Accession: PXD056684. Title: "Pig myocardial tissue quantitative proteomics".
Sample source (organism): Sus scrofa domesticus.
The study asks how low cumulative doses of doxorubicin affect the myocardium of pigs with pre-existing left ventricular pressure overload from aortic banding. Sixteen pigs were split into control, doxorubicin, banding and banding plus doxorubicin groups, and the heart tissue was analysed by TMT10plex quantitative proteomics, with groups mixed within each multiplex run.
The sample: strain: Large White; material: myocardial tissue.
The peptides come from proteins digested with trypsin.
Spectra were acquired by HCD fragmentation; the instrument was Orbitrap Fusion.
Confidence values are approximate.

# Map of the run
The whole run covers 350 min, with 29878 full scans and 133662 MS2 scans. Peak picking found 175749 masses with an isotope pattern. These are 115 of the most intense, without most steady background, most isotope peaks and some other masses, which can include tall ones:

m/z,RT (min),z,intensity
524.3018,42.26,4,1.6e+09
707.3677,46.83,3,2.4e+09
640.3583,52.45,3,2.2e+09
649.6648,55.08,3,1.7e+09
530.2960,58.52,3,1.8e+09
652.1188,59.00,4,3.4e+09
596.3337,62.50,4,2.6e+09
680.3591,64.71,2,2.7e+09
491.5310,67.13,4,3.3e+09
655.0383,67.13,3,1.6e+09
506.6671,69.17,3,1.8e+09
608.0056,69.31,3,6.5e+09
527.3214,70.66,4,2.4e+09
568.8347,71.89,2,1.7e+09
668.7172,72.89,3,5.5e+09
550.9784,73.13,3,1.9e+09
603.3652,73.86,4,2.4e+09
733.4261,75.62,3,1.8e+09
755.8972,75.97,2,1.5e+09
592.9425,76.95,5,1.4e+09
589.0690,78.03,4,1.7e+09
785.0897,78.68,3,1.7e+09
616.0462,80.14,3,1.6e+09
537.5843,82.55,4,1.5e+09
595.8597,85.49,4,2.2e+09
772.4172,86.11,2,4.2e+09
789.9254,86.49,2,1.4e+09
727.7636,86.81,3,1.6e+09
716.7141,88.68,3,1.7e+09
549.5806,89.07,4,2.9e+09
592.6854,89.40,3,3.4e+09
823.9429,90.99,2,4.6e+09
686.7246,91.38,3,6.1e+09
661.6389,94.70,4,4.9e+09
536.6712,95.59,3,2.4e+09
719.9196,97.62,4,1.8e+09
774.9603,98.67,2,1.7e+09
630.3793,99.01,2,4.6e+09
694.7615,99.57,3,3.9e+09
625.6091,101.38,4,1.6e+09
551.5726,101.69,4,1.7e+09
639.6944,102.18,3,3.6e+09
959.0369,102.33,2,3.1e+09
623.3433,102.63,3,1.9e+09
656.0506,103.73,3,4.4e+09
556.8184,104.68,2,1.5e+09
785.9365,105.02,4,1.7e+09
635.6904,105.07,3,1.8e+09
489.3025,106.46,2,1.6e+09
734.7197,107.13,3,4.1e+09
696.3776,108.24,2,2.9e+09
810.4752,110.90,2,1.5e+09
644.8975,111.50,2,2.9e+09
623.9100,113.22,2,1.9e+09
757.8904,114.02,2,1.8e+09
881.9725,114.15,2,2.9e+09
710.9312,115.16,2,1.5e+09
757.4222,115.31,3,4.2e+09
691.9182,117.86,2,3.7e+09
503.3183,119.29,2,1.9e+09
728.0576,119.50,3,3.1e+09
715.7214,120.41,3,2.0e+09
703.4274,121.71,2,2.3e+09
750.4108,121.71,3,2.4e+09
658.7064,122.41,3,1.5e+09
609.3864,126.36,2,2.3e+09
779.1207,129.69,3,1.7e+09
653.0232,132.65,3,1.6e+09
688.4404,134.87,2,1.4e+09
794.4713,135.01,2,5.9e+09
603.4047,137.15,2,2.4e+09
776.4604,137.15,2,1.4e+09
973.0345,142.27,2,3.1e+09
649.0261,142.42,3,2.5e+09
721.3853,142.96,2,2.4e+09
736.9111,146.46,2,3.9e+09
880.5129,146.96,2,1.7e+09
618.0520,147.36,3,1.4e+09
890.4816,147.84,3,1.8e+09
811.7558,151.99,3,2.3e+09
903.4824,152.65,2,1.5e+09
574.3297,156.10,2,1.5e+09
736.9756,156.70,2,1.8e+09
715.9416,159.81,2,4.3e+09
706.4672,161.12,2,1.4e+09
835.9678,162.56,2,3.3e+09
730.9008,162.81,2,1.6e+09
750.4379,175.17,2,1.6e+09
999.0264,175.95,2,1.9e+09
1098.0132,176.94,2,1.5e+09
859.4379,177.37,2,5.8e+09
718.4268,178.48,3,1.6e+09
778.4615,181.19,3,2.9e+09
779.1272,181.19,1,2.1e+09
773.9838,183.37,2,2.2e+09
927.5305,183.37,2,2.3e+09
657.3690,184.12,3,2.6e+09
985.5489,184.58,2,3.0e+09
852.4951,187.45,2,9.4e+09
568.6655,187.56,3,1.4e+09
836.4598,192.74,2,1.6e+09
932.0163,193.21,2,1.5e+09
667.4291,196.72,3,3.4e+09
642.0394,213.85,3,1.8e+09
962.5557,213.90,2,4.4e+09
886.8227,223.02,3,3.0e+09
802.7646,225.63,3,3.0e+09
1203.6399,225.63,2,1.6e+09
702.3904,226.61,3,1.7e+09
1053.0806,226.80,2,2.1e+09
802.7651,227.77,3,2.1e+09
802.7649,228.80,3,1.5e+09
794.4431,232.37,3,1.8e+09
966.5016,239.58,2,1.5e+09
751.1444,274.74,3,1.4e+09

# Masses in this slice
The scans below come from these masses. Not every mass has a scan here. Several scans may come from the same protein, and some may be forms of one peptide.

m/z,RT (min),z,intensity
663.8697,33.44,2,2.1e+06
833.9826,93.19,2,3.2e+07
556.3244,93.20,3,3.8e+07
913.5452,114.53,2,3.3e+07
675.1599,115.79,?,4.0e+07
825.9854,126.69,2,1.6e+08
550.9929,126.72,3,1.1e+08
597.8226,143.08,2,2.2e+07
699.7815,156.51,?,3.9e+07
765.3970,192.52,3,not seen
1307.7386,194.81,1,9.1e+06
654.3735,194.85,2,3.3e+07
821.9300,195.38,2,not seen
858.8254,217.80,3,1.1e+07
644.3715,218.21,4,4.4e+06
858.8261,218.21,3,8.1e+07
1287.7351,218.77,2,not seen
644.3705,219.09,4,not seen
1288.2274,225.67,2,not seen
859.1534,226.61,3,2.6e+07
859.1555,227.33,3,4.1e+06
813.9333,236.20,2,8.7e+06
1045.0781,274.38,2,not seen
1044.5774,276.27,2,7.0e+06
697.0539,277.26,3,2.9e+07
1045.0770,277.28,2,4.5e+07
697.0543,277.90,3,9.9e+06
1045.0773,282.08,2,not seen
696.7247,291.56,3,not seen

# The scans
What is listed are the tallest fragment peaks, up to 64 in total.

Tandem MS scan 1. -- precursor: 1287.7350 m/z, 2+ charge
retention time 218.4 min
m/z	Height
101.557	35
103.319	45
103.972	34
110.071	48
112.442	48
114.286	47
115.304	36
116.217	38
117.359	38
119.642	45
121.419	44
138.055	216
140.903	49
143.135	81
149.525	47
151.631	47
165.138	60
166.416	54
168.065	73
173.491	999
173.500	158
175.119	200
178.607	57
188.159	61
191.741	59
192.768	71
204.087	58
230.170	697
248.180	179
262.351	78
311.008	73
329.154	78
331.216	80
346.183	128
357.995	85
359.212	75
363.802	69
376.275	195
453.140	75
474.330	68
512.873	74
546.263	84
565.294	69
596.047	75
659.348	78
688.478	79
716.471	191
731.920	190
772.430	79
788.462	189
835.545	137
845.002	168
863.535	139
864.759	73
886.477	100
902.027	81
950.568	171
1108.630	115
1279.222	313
Identified fragments:
175.119,y1+
230.170,whole tag
329.154,y3-NH3+
331.216,a1+
346.183,y3+
359.212,b1+
546.263,y5+
659.348,y6+
688.478,a2+
716.471,b2+
731.920,b9++
772.430,y7+
788.462,b10++
835.545,a3+
845.002,b11++
863.535,b3+
886.477,y8+
902.027,b12++
950.568,b4+
1108.630,y18++
1279.222,precursor-NH3++
Proposed peptide: (tmt)-EK(tmt)FSPLTSNLINLLAENGR [99%]

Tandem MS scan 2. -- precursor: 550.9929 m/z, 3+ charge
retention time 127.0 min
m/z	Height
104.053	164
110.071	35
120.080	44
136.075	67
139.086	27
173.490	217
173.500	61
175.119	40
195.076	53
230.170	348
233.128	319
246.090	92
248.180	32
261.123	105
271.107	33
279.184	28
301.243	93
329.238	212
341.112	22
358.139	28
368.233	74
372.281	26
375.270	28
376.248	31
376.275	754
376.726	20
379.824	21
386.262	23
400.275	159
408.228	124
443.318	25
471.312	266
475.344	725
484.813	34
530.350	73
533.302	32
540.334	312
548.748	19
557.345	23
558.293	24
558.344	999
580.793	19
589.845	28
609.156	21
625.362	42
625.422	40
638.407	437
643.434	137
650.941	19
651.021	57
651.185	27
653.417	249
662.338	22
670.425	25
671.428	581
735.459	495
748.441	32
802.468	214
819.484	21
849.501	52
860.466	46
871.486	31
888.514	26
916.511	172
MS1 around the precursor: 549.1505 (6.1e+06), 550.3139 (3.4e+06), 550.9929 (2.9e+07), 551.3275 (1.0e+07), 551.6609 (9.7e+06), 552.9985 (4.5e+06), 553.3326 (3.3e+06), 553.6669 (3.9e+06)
Identified fragments:
104.053,Imm-M
136.075,Imm-Y
230.170,whole tag
233.128,internal-PY-CO
246.090,internal-MN
261.123,internal-PY
301.243,a1+
329.238,b1+
368.233,y4++
372.281,a2+
376.275,y1+
400.275,b2+
443.318,a3+
471.312,b3+
475.344,y2+
530.350,a4+
540.334,b4-H2O+
558.344,b4+
638.407,y3+
643.434,a5+
653.417,b5-H2O+
671.428,b5+
735.459,y4+
802.468,b6+
849.501,y5+
888.514,a7+
916.511,b7+
Proposed peptide: (tmt)-VAASIMNPYVK(tmt) [99%]

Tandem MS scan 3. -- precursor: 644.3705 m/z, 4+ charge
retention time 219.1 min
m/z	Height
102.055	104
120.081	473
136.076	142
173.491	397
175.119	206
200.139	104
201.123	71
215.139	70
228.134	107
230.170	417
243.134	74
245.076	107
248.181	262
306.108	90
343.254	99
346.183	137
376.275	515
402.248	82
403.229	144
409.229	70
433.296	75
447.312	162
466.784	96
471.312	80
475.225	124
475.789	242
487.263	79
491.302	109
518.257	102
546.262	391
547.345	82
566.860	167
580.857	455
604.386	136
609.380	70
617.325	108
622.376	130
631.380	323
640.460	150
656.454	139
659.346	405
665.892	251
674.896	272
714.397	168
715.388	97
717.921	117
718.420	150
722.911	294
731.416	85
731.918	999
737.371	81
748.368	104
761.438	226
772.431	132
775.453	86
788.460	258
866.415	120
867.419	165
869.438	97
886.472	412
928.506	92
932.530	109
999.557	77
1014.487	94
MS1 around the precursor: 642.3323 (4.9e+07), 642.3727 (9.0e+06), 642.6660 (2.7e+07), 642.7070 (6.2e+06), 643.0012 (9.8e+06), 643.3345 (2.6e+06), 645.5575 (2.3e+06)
The same neutral mass as scan 1, at another charge. Shared peaks include scan 1's b9++, b10++, y1+, y3+, y5+, y6+, y7+ and y8+.
Identified fragments:
102.055,Imm-E
120.081,Imm-F
175.119,y1+
200.139,internal-NL-CO
215.139,internal-LT
228.134,internal-NL
230.170,whole tag
346.183,y3+
466.784,b4-H2O++
475.225,y4+
475.789,b4++
546.262,y5+
580.857,b6++
622.376,b7-H2O++
631.380,b7++
659.346,y6+
665.892,b8-H2O++
674.896,b8++
722.911,b9-H2O++
731.918,b9++
772.431,y7+
788.460,b10++
886.472,y8+
999.557,y9+
Proposed peptide: (tmt)-EK(tmt)FSPLTSNLINLLAENGR [99%]

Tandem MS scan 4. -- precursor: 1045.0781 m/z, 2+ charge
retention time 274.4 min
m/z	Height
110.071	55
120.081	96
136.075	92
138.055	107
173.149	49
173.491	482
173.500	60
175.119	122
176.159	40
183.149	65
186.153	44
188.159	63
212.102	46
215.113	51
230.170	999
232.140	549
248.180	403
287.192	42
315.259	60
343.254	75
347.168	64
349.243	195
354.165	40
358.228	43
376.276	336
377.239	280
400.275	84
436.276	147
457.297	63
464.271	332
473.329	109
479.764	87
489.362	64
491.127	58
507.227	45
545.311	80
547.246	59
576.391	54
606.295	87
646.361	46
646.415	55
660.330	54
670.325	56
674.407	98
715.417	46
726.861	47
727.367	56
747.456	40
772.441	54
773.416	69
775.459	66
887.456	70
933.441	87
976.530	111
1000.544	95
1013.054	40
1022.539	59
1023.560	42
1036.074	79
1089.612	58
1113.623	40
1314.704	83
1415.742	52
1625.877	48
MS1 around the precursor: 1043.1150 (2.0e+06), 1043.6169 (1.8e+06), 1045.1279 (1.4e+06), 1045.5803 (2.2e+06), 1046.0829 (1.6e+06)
Identified fragments:
120.081,Imm-F
175.119,y1+
215.113,y2-NH3+
230.170,whole tag
232.140,y2+
347.168,y3+
349.243,a1+
377.239,b1+
436.276,a2+
464.271,b2+
547.246,y5+
646.415,a4+
660.330,y6+
674.407,b4+
747.456,a5+
773.416,y7+
775.459,b5+
887.456,y8+
976.530,b7+
1000.544,y9+
1036.074,precursor-H2O++
1089.612,b8+
1113.623,y10+
1314.704,y12+
1415.742,y13+
1625.877,y15+
Proposed peptide: (tmt)-FSPLTSNLINLLAEN(deam)GR [99%]

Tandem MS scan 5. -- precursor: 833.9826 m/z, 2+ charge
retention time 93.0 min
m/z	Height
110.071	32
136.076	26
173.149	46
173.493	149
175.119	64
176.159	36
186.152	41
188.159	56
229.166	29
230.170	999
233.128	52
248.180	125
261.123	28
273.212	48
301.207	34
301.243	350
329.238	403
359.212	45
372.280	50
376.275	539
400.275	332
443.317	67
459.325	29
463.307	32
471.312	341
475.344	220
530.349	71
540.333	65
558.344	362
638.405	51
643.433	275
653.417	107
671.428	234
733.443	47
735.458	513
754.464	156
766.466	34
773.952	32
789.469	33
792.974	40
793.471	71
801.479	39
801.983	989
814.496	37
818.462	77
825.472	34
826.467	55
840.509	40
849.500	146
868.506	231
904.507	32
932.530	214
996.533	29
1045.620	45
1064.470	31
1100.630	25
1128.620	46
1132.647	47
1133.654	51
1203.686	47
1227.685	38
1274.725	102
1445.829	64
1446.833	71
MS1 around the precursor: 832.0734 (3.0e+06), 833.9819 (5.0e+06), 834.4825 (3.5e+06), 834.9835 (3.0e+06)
Against scan 2, the neutral mass is about 15.99 Da heavier. Shared peaks include scan 2's b3+, b4+, b5+, y1+, y2+, y3+, y4+ and y5+. Moved by the same mass: that scan's b6+ to 818.462.
Identified fragments:
136.076,Imm-Y
230.170,whole tag
233.128,internal-PY-CO
261.123,internal-PY
301.243,a1+
329.238,b1+
372.280,a2+
376.275,y1+
400.275,b2+
443.317,a3+
471.312,b3+
475.344,y2+
530.349,a4+
540.333,b4-H2O+
558.344,b4+
638.405,y3+
643.433,a5+
653.417,b5-H2O+
671.428,b5+
735.458,y4+
754.464,b6-CH4SO+
801.983,precursor-CH4SO++
818.462,b6+
825.472,precursor-NH3++
849.500,y5+
868.506,b7-CH4SO+
996.533,y6+
1045.620,y7-CH4SO+
1128.620,b9-CH4SO+
1132.647,y8-CH4SO+
1133.654,y8-CH4SO+ isotope
1203.686,y9-CH4SO+
1227.685,b10-CH4SO+
1274.725,y10-CH4SO+
Proposed peptide: (tmt)-VAASIM(ox)NPYVK(tmt) [99%]

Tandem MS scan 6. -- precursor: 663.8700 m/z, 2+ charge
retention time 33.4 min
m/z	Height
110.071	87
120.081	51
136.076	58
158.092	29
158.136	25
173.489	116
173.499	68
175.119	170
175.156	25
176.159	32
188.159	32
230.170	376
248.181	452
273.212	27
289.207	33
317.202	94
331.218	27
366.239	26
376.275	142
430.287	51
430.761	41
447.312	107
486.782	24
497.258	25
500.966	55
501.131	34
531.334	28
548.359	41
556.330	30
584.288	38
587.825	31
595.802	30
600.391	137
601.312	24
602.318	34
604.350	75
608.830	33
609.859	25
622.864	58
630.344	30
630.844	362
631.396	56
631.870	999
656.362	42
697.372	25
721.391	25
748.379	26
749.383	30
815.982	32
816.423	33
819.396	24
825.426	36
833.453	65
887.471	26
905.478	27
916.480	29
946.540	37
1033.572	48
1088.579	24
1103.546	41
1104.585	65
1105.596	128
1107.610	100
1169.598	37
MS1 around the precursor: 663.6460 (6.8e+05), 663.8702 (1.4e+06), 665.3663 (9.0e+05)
Identified fragments:
230.170,whole tag
289.207,a1+
317.202,b1+
376.275,y1+
430.287,b2+
447.312,y2+
497.258,y7-NH3++
531.334,y3-NH3+
548.359,y3+
631.396,y4-CH4SO+
631.870,precursor-CH4SO++
833.453,y6-CH4SO+
887.471,b7-CH4SO+
946.540,y7-CH4SO+
Proposed peptide: (tmt)-SLSDM(ox)TAK(tmt) [90%]

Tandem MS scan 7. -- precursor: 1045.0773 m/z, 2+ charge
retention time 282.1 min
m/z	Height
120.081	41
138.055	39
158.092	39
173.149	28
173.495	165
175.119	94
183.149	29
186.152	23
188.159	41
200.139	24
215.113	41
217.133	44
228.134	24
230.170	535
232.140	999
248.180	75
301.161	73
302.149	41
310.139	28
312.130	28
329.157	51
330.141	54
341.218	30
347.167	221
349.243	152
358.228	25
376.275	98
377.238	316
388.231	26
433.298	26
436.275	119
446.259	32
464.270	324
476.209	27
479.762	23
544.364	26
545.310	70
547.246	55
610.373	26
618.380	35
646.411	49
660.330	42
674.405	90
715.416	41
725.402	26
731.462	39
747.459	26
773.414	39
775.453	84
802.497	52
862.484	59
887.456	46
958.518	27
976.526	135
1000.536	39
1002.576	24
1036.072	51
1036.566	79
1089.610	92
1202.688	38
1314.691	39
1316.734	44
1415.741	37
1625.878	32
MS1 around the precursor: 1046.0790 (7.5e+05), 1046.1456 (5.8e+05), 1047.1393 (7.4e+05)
Same precursor as scan 4, but 8 min later. The peaks in common include scan 4's y5+, y6+, y7+, y8+, y9+, y12+, y13+ and y15+.
Identified fragments:
120.081,Imm-F
158.092,y1-NH3+
175.119,y1+
200.139,internal-NL-CO
215.113,y2-NH3+
228.134,internal-NL
230.170,whole tag
232.140,y2+
329.157,y3-H2O+
330.141,y3-NH3+
341.218,internal-NLI
347.167,y3+
349.243,a1+
377.238,b1+
436.275,a2+
446.259,b2-H2O+
464.270,b2+
476.209,y4+
547.246,y5+
646.411,a4+
660.330,y6+
674.405,b4+
747.459,a5+
773.414,y7+
775.453,b5+
862.484,b6+
887.456,y8+
958.518,b7-H2O+
976.526,b7+
1000.536,y9+
1036.072,precursor-H2O++
1036.566,precursor-NH3++
1089.610,b8+
1202.688,b9+
1314.691,y12+
1316.734,b10+
1415.741,y13+
1625.878,y15+
Proposed peptide: (tmt)-FSPLTSNLINLLAEN(deam)GR [99%]

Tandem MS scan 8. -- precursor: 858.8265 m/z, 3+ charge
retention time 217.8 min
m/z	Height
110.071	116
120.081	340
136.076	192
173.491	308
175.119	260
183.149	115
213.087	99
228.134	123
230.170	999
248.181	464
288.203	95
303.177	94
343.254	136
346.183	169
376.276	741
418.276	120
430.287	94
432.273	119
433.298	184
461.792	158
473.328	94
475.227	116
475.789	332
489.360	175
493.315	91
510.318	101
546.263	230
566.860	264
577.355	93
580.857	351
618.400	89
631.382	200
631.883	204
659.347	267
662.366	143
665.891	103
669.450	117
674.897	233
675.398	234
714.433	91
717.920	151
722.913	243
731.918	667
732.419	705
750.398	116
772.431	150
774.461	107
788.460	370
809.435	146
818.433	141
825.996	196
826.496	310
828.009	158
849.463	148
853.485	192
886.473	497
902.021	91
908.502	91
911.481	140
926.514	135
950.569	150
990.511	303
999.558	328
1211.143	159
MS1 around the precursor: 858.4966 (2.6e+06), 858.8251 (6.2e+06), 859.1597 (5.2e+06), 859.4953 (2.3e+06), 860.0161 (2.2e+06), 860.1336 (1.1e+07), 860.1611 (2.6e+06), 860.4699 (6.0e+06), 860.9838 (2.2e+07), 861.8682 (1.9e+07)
The same neutral mass as scan 1, in a different charge state. Recurring here: that scan's b10++, b12++, y1+, y3+, y5+, y6+, y7+ and y8+.
Identified fragments:
120.081,Imm-F
175.119,y1+
230.170,whole tag
346.183,y3+
432.273,b3++
475.227,y4+
475.789,b4++
546.263,y5+
580.857,b6++
631.382,b7++
631.883,b7++ isotope
659.347,y6+
665.891,b8-H2O++
674.897,b8++
675.398,b8++ isotope
722.913,b9-H2O++
731.918,b9++
732.419,b9++ isotope
772.431,y7+
788.460,b10++
886.473,y8+
902.021,b12++
950.569,b4+
999.558,y9+
Proposed peptide: (tmt)-EK(tmt)FSPLTSNLINLLAENGR [99%]

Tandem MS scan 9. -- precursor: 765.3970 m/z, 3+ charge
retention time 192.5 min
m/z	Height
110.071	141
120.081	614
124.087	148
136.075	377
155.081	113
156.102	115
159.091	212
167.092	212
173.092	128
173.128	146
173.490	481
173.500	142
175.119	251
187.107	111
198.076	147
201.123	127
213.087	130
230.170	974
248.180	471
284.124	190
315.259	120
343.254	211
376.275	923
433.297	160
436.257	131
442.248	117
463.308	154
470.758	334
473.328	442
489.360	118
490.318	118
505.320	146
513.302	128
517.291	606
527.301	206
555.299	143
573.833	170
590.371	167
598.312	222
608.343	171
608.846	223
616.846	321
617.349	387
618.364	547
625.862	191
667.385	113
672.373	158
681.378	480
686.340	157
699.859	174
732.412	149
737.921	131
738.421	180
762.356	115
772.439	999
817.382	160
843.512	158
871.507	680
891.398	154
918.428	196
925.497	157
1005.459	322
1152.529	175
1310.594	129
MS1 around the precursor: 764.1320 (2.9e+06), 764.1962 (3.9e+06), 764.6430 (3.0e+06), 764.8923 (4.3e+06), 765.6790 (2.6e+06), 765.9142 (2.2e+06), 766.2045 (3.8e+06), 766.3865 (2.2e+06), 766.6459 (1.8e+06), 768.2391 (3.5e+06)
Identified fragments:
110.071,Imm-H
120.081,Imm-F
175.119,y1+
230.170,whole tag
315.259,a1+
343.254,b1+
555.299,y4+
590.371,a4+
618.364,b4+
686.340,y5+
772.439,b6+
817.382,y6+
843.512,a7+
871.507,b7+
918.428,y7+
1005.459,y8+
1152.529,y9+
1310.594,y11+
Proposed peptide: (tmt)-LSSTPGVISAFSTMMSVH(cam)R [70%]; none of these [30%]

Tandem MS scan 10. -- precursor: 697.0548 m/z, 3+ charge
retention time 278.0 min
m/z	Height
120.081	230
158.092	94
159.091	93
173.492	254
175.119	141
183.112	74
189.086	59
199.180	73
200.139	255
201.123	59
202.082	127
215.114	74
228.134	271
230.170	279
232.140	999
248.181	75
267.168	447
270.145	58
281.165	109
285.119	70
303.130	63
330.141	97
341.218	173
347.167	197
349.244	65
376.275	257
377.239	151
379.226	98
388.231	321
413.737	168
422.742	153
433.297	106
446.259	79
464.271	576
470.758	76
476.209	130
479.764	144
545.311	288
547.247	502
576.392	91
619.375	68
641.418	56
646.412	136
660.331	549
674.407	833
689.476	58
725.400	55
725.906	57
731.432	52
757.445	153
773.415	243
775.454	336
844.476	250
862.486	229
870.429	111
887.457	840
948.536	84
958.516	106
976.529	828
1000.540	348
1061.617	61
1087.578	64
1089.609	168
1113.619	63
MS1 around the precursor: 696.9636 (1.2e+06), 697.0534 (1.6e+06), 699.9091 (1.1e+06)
Same neutral mass as scan 4, at another charge, but 4 min later. Recurring here: that scan's y2+, y3+, y5+, y6+, y7+, y8+, y9+ and y10+.
Identified fragments:
120.081,Imm-F
158.092,y1-NH3+
175.119,y1+
189.086,internal-TS
200.139,internal-NL-CO
202.082,internal-SN
215.114,y2-NH3+
228.134,internal-NL
230.170,whole tag
232.140,y2+
285.119,internal-TSN-H2O
303.130,internal-TSN
330.141,y3-NH3+
341.218,internal-NLI
347.167,y3+
349.244,a1+
377.239,b1+
446.259,b2-H2O+
464.271,b2+
476.209,y4+
547.247,y5+
646.412,a4+
660.331,y6+
674.407,b4+
757.445,b5-H2O+
773.415,y7+
775.454,b5+
844.476,b6-H2O+
862.486,b6+
870.429,y8-NH3+
887.457,y8+
948.536,a7+
958.516,b7-H2O+
976.529,b7+
1000.540,y9+
1061.617,a8+
1089.609,b8+
1113.619,y10+
Proposed peptide: (tmt)-FSPLTSNLINLLAEN(deam)GR [99%]

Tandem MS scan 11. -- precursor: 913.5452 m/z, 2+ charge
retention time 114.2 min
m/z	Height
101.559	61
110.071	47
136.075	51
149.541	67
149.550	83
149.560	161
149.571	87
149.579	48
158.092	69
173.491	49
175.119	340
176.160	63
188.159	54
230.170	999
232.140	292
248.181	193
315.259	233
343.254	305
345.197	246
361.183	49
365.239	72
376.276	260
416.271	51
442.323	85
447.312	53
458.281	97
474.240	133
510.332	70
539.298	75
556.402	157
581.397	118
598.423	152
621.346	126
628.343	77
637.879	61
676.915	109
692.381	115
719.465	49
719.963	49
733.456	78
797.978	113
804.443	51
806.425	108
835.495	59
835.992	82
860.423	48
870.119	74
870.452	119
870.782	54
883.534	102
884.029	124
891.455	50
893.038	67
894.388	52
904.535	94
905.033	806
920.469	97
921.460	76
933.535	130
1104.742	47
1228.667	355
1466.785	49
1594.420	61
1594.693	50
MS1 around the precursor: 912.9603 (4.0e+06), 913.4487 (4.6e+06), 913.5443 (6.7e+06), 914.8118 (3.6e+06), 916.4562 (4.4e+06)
Identified fragments:
136.075,Imm-Y
158.092,y1-NH3+
175.119,y1+
230.170,whole tag
232.140,y2+
315.259,a1+
343.254,b1+
361.183,y3+
442.323,b2+
510.332,b7++
581.397,b3-NH3+
598.423,b3+
676.915,b10++
733.456,b11++
797.978,b12++
904.535,precursor-H2O++
905.033,precursor-NH3++
1228.667,y11+
Proposed peptide: (tmt)-LVRPPVQIYGIEGR [99%]

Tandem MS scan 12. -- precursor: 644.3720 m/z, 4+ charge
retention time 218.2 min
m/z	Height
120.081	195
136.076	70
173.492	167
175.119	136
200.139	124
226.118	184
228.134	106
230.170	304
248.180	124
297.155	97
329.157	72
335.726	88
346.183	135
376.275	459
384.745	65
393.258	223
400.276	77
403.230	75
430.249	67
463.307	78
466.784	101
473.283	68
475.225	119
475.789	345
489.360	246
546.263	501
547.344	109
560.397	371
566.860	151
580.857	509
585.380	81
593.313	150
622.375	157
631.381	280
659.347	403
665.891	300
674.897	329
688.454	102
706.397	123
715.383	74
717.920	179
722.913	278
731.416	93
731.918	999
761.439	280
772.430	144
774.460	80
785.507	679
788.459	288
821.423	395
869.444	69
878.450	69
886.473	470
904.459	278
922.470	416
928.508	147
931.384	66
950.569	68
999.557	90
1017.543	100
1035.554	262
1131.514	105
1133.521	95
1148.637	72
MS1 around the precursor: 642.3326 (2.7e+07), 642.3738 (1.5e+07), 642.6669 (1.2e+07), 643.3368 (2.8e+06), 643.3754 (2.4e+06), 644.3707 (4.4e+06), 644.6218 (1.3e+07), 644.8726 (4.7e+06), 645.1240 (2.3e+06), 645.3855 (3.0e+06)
The same neutral mass as scan 8, at another charge and at about the same time. The peaks in common include scan 8's y1+, y3+, y4+, y5+, y6+, y7+, y8+ and y9+.
Identified fragments:
120.081,Imm-F
175.119,y1+
200.139,internal-NL-CO
228.134,internal-NL
230.170,whole tag
329.157,y3-NH3+
346.183,y3+
466.784,b4-H2O++
475.225,y4+
475.789,b4++
546.263,y5+
580.857,b6++
622.375,b7-H2O++
631.381,b7++
659.347,y6+
665.891,b8-H2O++
674.897,b8++
722.913,b9-H2O++
731.918,b9++
772.430,y7+
788.459,b10++
869.444,y8-NH3+
886.473,y8+
950.569,b4+
999.557,y9+
Proposed peptide: (tmt)-EK(tmt)FSPLTSNLINLLAENGR [99%]
Another precursor seems to contribute: (tmt)-AEYLDTLIPQALK(tmt) (3+, m/z 645.05): y1+ 376.275, b2+ 430.249, y2+ 489.360, y3+ 560.397, b3+ 593.313, y4+ 688.454, b4+ 706.397, y5+ 785.507, b5+ 821.423, b6+ 922.470, b7+ 1035.554, b8+ 1148.637

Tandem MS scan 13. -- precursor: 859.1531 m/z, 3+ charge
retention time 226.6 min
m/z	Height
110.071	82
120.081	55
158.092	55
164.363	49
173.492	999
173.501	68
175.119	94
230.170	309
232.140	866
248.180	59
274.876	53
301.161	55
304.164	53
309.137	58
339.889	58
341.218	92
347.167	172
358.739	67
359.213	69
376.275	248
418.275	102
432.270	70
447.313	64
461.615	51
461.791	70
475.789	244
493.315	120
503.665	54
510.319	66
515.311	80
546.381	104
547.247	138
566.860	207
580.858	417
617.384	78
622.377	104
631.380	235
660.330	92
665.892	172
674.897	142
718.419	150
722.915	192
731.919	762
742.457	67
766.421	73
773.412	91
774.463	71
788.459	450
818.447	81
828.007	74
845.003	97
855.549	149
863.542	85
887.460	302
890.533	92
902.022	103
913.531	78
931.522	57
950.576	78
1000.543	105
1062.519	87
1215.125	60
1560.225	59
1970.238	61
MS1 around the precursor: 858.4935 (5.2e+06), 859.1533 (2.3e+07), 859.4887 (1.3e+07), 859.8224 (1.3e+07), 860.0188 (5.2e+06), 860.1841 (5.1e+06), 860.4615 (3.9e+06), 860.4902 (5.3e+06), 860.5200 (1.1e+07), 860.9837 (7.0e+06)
Against scan 12, this peptide measures about 0.98 Da heavier. Shared peaks include scan 12's b4+, b4++, b6++, b7++, b8++, b9++, b10++ and y1+. Moved by the same mass: scan 12's y3+ to 347.167, y5+ to 547.247, y6+ to 660.330, y7+ to 773.412, y8+ to 887.460.
Identified fragments:
120.081,Imm-F
158.092,y1-NH3+
175.119,y1+
230.170,whole tag
232.140,y2+
341.218,internal-NLI
347.167,y3+
358.739,b2++
359.213,b1+
432.270,b3++
475.789,b4++
515.311,b5-H2O++
547.247,y5+
580.858,b6++
622.377,b7-H2O++
631.380,b7++
660.330,y6+
665.892,b8-H2O++
674.897,b8++
722.915,b9-H2O++
731.919,b9++
773.412,y7+
788.459,b10++
845.003,b11++
863.542,b3+
887.460,y8+
902.022,b12++
950.576,b4+
1000.543,y9+
Proposed peptide: (tmt)-EK(tmt)FSPLTSNLINLLAEN(deam)GR [99%]

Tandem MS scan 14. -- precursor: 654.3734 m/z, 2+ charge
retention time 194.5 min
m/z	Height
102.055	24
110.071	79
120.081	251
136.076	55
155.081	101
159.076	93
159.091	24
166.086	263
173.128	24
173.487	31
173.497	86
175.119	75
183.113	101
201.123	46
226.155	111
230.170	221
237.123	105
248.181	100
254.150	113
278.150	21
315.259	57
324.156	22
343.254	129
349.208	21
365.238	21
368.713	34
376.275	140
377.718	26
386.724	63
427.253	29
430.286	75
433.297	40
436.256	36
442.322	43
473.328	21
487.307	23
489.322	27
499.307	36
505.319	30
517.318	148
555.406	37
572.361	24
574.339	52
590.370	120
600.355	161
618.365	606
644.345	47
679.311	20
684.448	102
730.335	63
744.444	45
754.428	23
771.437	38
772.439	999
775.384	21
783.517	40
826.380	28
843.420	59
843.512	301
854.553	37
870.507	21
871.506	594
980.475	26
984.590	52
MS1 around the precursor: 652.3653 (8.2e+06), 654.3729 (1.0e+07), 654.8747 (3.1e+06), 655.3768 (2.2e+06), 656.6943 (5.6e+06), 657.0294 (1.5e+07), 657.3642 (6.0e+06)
Identified fragments:
120.081,Imm-F
155.081,internal-PG
159.076,internal-SA
166.086,y1+
173.128,internal-IS-CO
183.113,internal-IS-H2O
201.123,internal-IS
230.170,whole tag
237.123,y2+
254.150,internal-PGV
315.259,a1+
324.156,y3+
343.254,b1+
430.286,b2+
489.322,a3+
499.307,b3-H2O+
517.318,b3+
590.370,a4+
600.355,b4-H2O+
618.365,b4+
744.444,a6+
754.428,b6-H2O+
772.439,b6+
843.512,a7+
871.506,b7+
984.590,b8+
Proposed peptide: (tmt)-LSSTPGVISAF [99%]

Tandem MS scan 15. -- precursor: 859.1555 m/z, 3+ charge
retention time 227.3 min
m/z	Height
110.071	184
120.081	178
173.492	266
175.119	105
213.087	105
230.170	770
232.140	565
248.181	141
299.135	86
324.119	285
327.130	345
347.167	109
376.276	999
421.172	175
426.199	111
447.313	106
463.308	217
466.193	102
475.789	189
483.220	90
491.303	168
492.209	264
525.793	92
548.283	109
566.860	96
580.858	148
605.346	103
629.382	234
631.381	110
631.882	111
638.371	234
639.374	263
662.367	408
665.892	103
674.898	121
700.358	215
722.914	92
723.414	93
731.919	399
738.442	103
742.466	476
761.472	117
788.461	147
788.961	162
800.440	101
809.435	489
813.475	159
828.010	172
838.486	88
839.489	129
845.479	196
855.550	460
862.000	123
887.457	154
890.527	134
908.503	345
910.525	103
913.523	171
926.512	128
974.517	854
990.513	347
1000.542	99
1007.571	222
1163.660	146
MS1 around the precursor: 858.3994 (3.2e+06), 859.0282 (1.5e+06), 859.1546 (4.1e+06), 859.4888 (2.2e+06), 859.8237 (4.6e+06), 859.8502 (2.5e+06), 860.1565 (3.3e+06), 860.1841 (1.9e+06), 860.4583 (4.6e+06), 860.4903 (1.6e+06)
The same precursor as scan 13. Shared peaks include scan 13's b8++, b9++, b10++, y1+, y2+, y3+, y8+ and y9+.
Identified fragments:
120.081,Imm-F
175.119,y1+
230.170,whole tag
232.140,y2+
347.167,y3+
475.789,b4++
580.858,b6++
631.381,b7++
631.882,b7++ isotope
665.892,b8-H2O++
674.898,b8++
722.914,b9-H2O++
723.414,b9-H2O++ isotope
731.919,b9++
788.461,b10++
788.961,b10++ isotope
887.457,y8+
1000.542,y9+
1163.660,b17-H2O++
Proposed peptide: (tmt)-EK(tmt)FSPLTSNLINLLAEN(deam)GR [98%]

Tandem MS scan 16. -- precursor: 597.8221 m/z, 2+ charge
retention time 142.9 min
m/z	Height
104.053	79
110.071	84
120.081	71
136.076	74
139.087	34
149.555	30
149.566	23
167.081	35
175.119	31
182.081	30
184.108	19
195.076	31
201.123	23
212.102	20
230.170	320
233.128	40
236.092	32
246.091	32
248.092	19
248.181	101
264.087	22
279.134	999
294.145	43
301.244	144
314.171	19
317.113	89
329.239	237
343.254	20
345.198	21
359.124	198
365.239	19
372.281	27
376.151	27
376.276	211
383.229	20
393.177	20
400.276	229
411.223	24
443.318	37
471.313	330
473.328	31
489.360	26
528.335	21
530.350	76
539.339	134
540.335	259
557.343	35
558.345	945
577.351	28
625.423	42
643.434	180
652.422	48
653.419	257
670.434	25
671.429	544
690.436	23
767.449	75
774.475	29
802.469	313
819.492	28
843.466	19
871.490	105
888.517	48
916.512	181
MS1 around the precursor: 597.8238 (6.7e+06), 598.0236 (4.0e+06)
Compared with scan 2, this peptide measures about 456.33 Da lighter. Shared peaks include scan 2's b1+, b2+, b3+, b4+, b5+, b6+ and b7+. Shifted by that mass: that scan's y3+ to 182.081 (y1+ here), y4+ to 279.134 (y2+ here), y5+ to 393.177 (y3+ here).
Identified fragments:
104.053,Imm-M
136.076,Imm-Y
182.081,y1+
184.108,internal-NP-CO
201.123,internal-SI
212.102,internal-NP
230.170,whole tag
246.091,internal-MN
279.134,y2+
301.244,a1+
329.239,b1+
372.281,a2+
376.151,y3-NH3+
393.177,y3+
400.276,b2+
443.318,a3+
471.313,b3+
530.350,a4+
540.335,b4-H2O+
558.345,b4+
643.434,a5+
653.419,b5-H2O+
671.429,b5+
774.475,a6+
802.469,b6+
888.517,a7+
916.512,b7+
Proposed peptide: (tmt)-VAASIMNPY [99%]

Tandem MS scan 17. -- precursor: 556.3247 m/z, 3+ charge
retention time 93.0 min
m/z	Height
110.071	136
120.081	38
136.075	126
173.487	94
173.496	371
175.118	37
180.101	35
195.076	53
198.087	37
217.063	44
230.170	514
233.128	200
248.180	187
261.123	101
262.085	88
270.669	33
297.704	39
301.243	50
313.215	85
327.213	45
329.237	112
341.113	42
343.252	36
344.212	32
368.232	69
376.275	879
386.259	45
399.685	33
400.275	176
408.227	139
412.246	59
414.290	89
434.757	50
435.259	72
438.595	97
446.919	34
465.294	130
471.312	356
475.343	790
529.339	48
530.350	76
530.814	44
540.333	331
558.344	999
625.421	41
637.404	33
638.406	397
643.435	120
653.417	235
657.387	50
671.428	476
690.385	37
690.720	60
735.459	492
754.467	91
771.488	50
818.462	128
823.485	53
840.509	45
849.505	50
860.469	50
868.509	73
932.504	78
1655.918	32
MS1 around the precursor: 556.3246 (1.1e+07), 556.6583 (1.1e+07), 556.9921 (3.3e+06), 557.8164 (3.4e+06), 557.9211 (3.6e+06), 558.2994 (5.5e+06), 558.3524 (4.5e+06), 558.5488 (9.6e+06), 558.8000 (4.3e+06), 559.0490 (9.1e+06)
The same neutral mass as scan 5, in a different charge state and at about the same time. Recurring here: that scan's b4+, b5+, b6+, y1+, y2+, y3+, y4+ and y5+.
Identified fragments:
136.075,Imm-Y
230.170,whole tag
233.128,internal-PY-CO
261.123,internal-PY
262.085,internal-M(ox)N
301.243,a1+
329.237,b1+
368.232,y4++
376.275,y1+
400.275,b2+
471.312,b3+
475.343,y2+
530.350,a4+
540.333,b4-H2O+
558.344,b4+
638.406,y3+
643.435,a5+
653.417,b5-H2O+
671.428,b5+
735.459,y4+
754.467,b6-CH4SO+
818.462,b6+
849.505,y5+
868.509,b7-CH4SO+
932.504,b7+
Proposed peptide: (tmt)-VAASIM(ox)NPYVK(tmt) [99%]

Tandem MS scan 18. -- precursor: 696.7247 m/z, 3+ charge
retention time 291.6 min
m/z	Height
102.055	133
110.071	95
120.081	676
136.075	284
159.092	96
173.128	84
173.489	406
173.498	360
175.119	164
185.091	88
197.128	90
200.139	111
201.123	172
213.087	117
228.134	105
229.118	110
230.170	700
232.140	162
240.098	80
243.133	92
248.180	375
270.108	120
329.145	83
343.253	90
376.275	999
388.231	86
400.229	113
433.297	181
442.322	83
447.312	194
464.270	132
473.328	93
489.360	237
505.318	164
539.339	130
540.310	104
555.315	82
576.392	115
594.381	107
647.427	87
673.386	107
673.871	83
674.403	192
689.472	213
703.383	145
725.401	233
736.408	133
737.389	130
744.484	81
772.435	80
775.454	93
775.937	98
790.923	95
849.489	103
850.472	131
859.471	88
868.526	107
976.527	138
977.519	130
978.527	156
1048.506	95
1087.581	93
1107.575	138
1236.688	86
Against scan 7, this peptide measures about 0.99 Da lighter. Shared peaks include that scan's b2+, b4+, b5+, b7+, y1+ and y2+. Shifted by that mass: scan 7's y7+ to 772.435.
Identified fragments:
102.055,Imm-E
120.081,Imm-F
175.119,y1+
230.170,whole tag
232.140,y2+
464.270,b2+
674.403,b4+
772.435,y7+
775.454,b5+
976.527,b7+
Proposed peptide: (tmt)-FSPLTSNLINLLAENGR [90%]

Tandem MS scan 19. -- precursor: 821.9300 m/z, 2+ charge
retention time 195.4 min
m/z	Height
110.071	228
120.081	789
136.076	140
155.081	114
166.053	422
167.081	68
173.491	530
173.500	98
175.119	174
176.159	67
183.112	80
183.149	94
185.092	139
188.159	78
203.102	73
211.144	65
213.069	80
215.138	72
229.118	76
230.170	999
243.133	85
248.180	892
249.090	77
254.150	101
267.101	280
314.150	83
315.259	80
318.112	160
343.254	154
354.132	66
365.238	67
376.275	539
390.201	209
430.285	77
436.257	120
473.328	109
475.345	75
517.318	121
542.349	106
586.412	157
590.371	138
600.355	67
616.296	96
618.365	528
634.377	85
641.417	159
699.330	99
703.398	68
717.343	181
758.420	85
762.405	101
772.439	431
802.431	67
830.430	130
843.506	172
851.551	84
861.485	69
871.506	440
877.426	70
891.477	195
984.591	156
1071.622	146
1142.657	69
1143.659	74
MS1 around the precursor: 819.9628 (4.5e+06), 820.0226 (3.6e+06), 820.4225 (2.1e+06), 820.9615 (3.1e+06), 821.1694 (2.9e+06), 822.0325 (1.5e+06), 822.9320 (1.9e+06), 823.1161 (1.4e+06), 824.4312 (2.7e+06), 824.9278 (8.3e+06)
Compared with scan 14, the neutral mass is about 335.11 Da heavier. Shared peaks include that scan's b1+, b2+, b3+, b4+, b6+, b7+ and b8+.
Identified fragments:
120.081,Imm-F
166.053,y1+
203.102,y2-CH4SO+
230.170,whole tag
249.090,y2-H2O+
254.150,internal-PGV
267.101,y2+
315.259,a1+
343.254,b1+
354.132,y3+
430.285,b2+
517.318,b3+
590.371,a4+
600.355,b4-H2O+
618.365,b4+
772.439,b6+
871.506,b7+
984.591,b8+
1071.622,b9+
1142.657,b10+
1143.659,b10+ isotope
Proposed peptide: (tmt)-LSSTPGVISAFSTM(ox) [99%]

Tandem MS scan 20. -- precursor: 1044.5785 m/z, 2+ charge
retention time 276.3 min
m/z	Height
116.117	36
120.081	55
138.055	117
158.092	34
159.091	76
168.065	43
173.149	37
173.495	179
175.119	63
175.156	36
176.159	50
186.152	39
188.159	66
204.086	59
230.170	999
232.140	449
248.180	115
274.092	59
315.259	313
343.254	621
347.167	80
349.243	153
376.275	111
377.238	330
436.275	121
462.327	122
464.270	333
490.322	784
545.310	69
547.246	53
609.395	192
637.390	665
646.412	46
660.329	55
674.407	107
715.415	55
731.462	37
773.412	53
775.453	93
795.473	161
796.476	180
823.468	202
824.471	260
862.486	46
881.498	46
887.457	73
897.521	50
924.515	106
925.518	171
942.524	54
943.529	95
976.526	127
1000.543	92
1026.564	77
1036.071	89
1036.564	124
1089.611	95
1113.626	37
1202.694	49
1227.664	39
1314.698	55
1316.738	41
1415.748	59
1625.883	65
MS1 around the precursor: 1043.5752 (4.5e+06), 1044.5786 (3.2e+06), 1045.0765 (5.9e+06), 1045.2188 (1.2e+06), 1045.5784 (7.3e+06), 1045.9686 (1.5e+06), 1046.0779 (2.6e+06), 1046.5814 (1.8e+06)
Same neutral mass as scan 18, at another charge, but 15 min earlier. Shared peaks include that scan's b2+, b4+, b5+, b7+, y1+ and y2+.
Identified fragments:
120.081,Imm-F
158.092,y1-NH3+
175.119,y1+
230.170,whole tag
232.140,y2+
349.243,a1+
377.238,b1+
436.275,a2+
464.270,b2+
646.412,a4+
674.407,b4+
775.453,b5+
862.486,b6+
976.526,b7+
1036.071,precursor-NH3++
1036.564,precursor-NH3++ isotope
1089.611,b8+
1202.694,b9+
1316.738,b10+
Proposed peptide: (tmt)-FSPLTSNLINLLAENGR [90%]

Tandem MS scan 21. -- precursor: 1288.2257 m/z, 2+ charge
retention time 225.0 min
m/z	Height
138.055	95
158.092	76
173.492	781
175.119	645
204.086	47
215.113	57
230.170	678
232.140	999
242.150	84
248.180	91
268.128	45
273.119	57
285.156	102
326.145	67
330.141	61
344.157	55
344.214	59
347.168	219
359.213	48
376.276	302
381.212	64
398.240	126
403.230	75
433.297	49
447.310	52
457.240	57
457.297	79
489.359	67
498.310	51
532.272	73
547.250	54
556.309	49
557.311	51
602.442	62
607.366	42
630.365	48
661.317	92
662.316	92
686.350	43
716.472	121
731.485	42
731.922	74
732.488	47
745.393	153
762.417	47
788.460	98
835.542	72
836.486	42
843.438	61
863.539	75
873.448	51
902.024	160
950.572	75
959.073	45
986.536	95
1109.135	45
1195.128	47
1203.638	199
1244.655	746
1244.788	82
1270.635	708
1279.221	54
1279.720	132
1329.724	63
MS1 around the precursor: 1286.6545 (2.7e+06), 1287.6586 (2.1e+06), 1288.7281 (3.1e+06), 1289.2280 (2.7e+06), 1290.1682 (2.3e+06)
The same neutral mass as scan 13, in a different charge state, but 2 min earlier. The peaks in common include that scan's b4+, b9++, b10++, b12++, y1+, y2+, y3+ and y5+.
Identified fragments:
158.092,y1-NH3+
175.119,y1+
215.113,y2-NH3+
230.170,whole tag
232.140,y2+
330.141,y3-NH3+
347.168,y3+
359.213,b1+
547.250,y5+
557.311,y10++
716.472,b2+
731.922,b9++
788.460,b10++
835.542,a3+
836.486,b11-NH3++
863.539,b3+
902.024,b12++
950.572,b4+
1109.135,y18++
1279.221,precursor-H2O++
1279.720,precursor-NH3++
Proposed peptide: (tmt)-EK(tmt)FSPLTSNLINLLAEN(deam)GR [99%]

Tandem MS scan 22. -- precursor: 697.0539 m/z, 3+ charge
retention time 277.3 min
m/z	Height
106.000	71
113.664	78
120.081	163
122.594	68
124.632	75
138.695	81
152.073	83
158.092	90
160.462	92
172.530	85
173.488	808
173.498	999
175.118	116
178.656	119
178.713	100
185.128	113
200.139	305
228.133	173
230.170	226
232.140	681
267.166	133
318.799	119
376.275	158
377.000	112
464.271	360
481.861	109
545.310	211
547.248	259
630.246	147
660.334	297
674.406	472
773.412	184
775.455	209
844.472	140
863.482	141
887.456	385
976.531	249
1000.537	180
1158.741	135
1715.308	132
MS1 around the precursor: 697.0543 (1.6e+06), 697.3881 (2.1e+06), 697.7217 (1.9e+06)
Same neutral mass as scan 7, in a different charge state, but 5 min earlier. Recurring here: that scan's b7+, y1+, y2+, y5+, y6+, y7+, y8+ and y9+.
Identified fragments:
120.081,Imm-F
158.092,y1-NH3+
175.118,y1+
185.128,internal-LA
200.139,internal-NL-CO
228.133,internal-NL
230.170,whole tag
232.140,y2+
464.271,b2+
547.248,y5+
660.334,y6+
674.406,b4+
773.412,y7+
775.455,b5+
844.472,b6-H2O+
887.456,y8+
976.531,b7+
1000.537,y9+
Proposed peptide: (tmt)-FSPLTSNLINLLAEN(deam)GR [99%]

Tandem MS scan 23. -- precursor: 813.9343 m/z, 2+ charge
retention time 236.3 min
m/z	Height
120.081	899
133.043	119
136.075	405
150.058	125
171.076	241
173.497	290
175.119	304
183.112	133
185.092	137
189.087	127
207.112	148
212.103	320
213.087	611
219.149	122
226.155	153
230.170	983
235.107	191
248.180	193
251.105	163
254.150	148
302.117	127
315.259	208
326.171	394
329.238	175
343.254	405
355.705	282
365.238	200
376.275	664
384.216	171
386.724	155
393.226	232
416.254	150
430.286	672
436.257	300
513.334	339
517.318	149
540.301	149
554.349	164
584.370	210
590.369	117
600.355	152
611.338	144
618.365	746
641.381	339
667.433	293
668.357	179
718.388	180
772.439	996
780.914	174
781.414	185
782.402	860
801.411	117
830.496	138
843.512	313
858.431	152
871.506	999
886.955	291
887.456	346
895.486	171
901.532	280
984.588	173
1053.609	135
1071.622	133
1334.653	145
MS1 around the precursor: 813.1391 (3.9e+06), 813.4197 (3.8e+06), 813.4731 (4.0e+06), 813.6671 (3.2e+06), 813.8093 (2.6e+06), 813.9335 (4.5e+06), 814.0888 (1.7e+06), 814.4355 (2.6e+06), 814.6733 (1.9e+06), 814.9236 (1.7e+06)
Against scan 19, the neutral mass is about 15.99 Da lighter. Shared peaks include that scan's b1+, b2+, b3+, b4+, b6+, b7+, b8+ and b9+. Moved by the same mass: that scan's y1+ to 150.058, y2+ to 251.105.
Identified fragments:
120.081,Imm-F
150.058,y1+
230.170,whole tag
251.105,y2+
254.150,internal-PGV
315.259,a1+
343.254,b1+
430.286,b2+
517.318,b3+
590.369,a4+
600.355,b4-H2O+
618.365,b4+
772.439,b6+
843.512,a7+
871.506,b7+
984.588,b8+
1053.609,b9-H2O+
1071.622,b9+
Proposed peptide: (tmt)-LSSTPGVISAFSTM [99%]

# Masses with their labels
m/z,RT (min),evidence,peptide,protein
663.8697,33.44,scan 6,(tmt)-SLSDM(ox)TAK(tmt),ATP5PO
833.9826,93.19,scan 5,(tmt)-VAASIM(ox)NPYVK(tmt),ATP5PO
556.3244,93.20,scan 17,(tmt)-VAASIM(ox)NPYVK(tmt),ATP5PO
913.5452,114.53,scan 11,(tmt)-LVRPPVQIYGIEGR,ATP5PO
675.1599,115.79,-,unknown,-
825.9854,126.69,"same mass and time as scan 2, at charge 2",(tmt)-VAASIMNPYVK(tmt),ATP5PO
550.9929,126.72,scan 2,(tmt)-VAASIMNPYVK(tmt),ATP5PO
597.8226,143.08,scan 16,(tmt)-VAASIMNPY,ATP5PO
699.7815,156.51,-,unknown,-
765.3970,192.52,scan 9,(tmt)-LSSTPGVISAFSTMMSVH(cam)R (uncertain),"ATP5PO, if the peptide is right"
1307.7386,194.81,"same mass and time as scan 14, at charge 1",(tmt)-LSSTPGVISAF,ATP5PO
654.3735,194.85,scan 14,(tmt)-LSSTPGVISAF,ATP5PO
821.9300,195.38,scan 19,(tmt)-LSSTPGVISAFSTM(ox),ATP5PO
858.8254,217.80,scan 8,(tmt)-EK(tmt)FSPLTSNLINLLAENGR,ATP5PO
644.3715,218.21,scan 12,(tmt)-EK(tmt)FSPLTSNLINLLAENGR,ATP5PO
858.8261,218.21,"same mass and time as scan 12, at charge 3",(tmt)-EK(tmt)FSPLTSNLINLLAENGR,ATP5PO
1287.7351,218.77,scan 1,(tmt)-EK(tmt)FSPLTSNLINLLAENGR,ATP5PO
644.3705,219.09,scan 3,(tmt)-EK(tmt)FSPLTSNLINLLAENGR,ATP5PO
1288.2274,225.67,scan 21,(tmt)-EK(tmt)FSPLTSNLINLLAEN(deam)GR,ATP5PO
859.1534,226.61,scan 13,(tmt)-EK(tmt)FSPLTSNLINLLAEN(deam)GR,ATP5PO
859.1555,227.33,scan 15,(tmt)-EK(tmt)FSPLTSNLINLLAEN(deam)GR,ATP5PO
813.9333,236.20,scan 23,(tmt)-LSSTPGVISAFSTM,ATP5PO
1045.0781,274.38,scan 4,(tmt)-FSPLTSNLINLLAEN(deam)GR,ATP5PO
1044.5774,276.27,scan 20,(tmt)-FSPLTSNLINLLAENGR,ATP5PO
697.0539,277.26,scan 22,(tmt)-FSPLTSNLINLLAEN(deam)GR,ATP5PO
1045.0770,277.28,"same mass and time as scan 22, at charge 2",(tmt)-FSPLTSNLINLLAEN(deam)GR,ATP5PO
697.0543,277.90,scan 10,(tmt)-FSPLTSNLINLLAEN(deam)GR,ATP5PO
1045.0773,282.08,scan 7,(tmt)-FSPLTSNLINLLAEN(deam)GR,ATP5PO
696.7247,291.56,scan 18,(tmt)-FSPLTSNLINLLAENGR,ATP5PO

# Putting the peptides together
- Scans 1, 2, 3, 4, 5, 6, 7, 8, 10, 11, 12, 13, 14, 15, 16, 17, 18, 19, 20, 21, 22 and 23: 8 peptides of ATP synthase peripheral stalk subunit OSCP, mitochondrial (ATP5PO, Q2EN81). These scans cover residues 27-40, 74-84 and 91-131 of its 213 residues. Scan 9 may belong here too.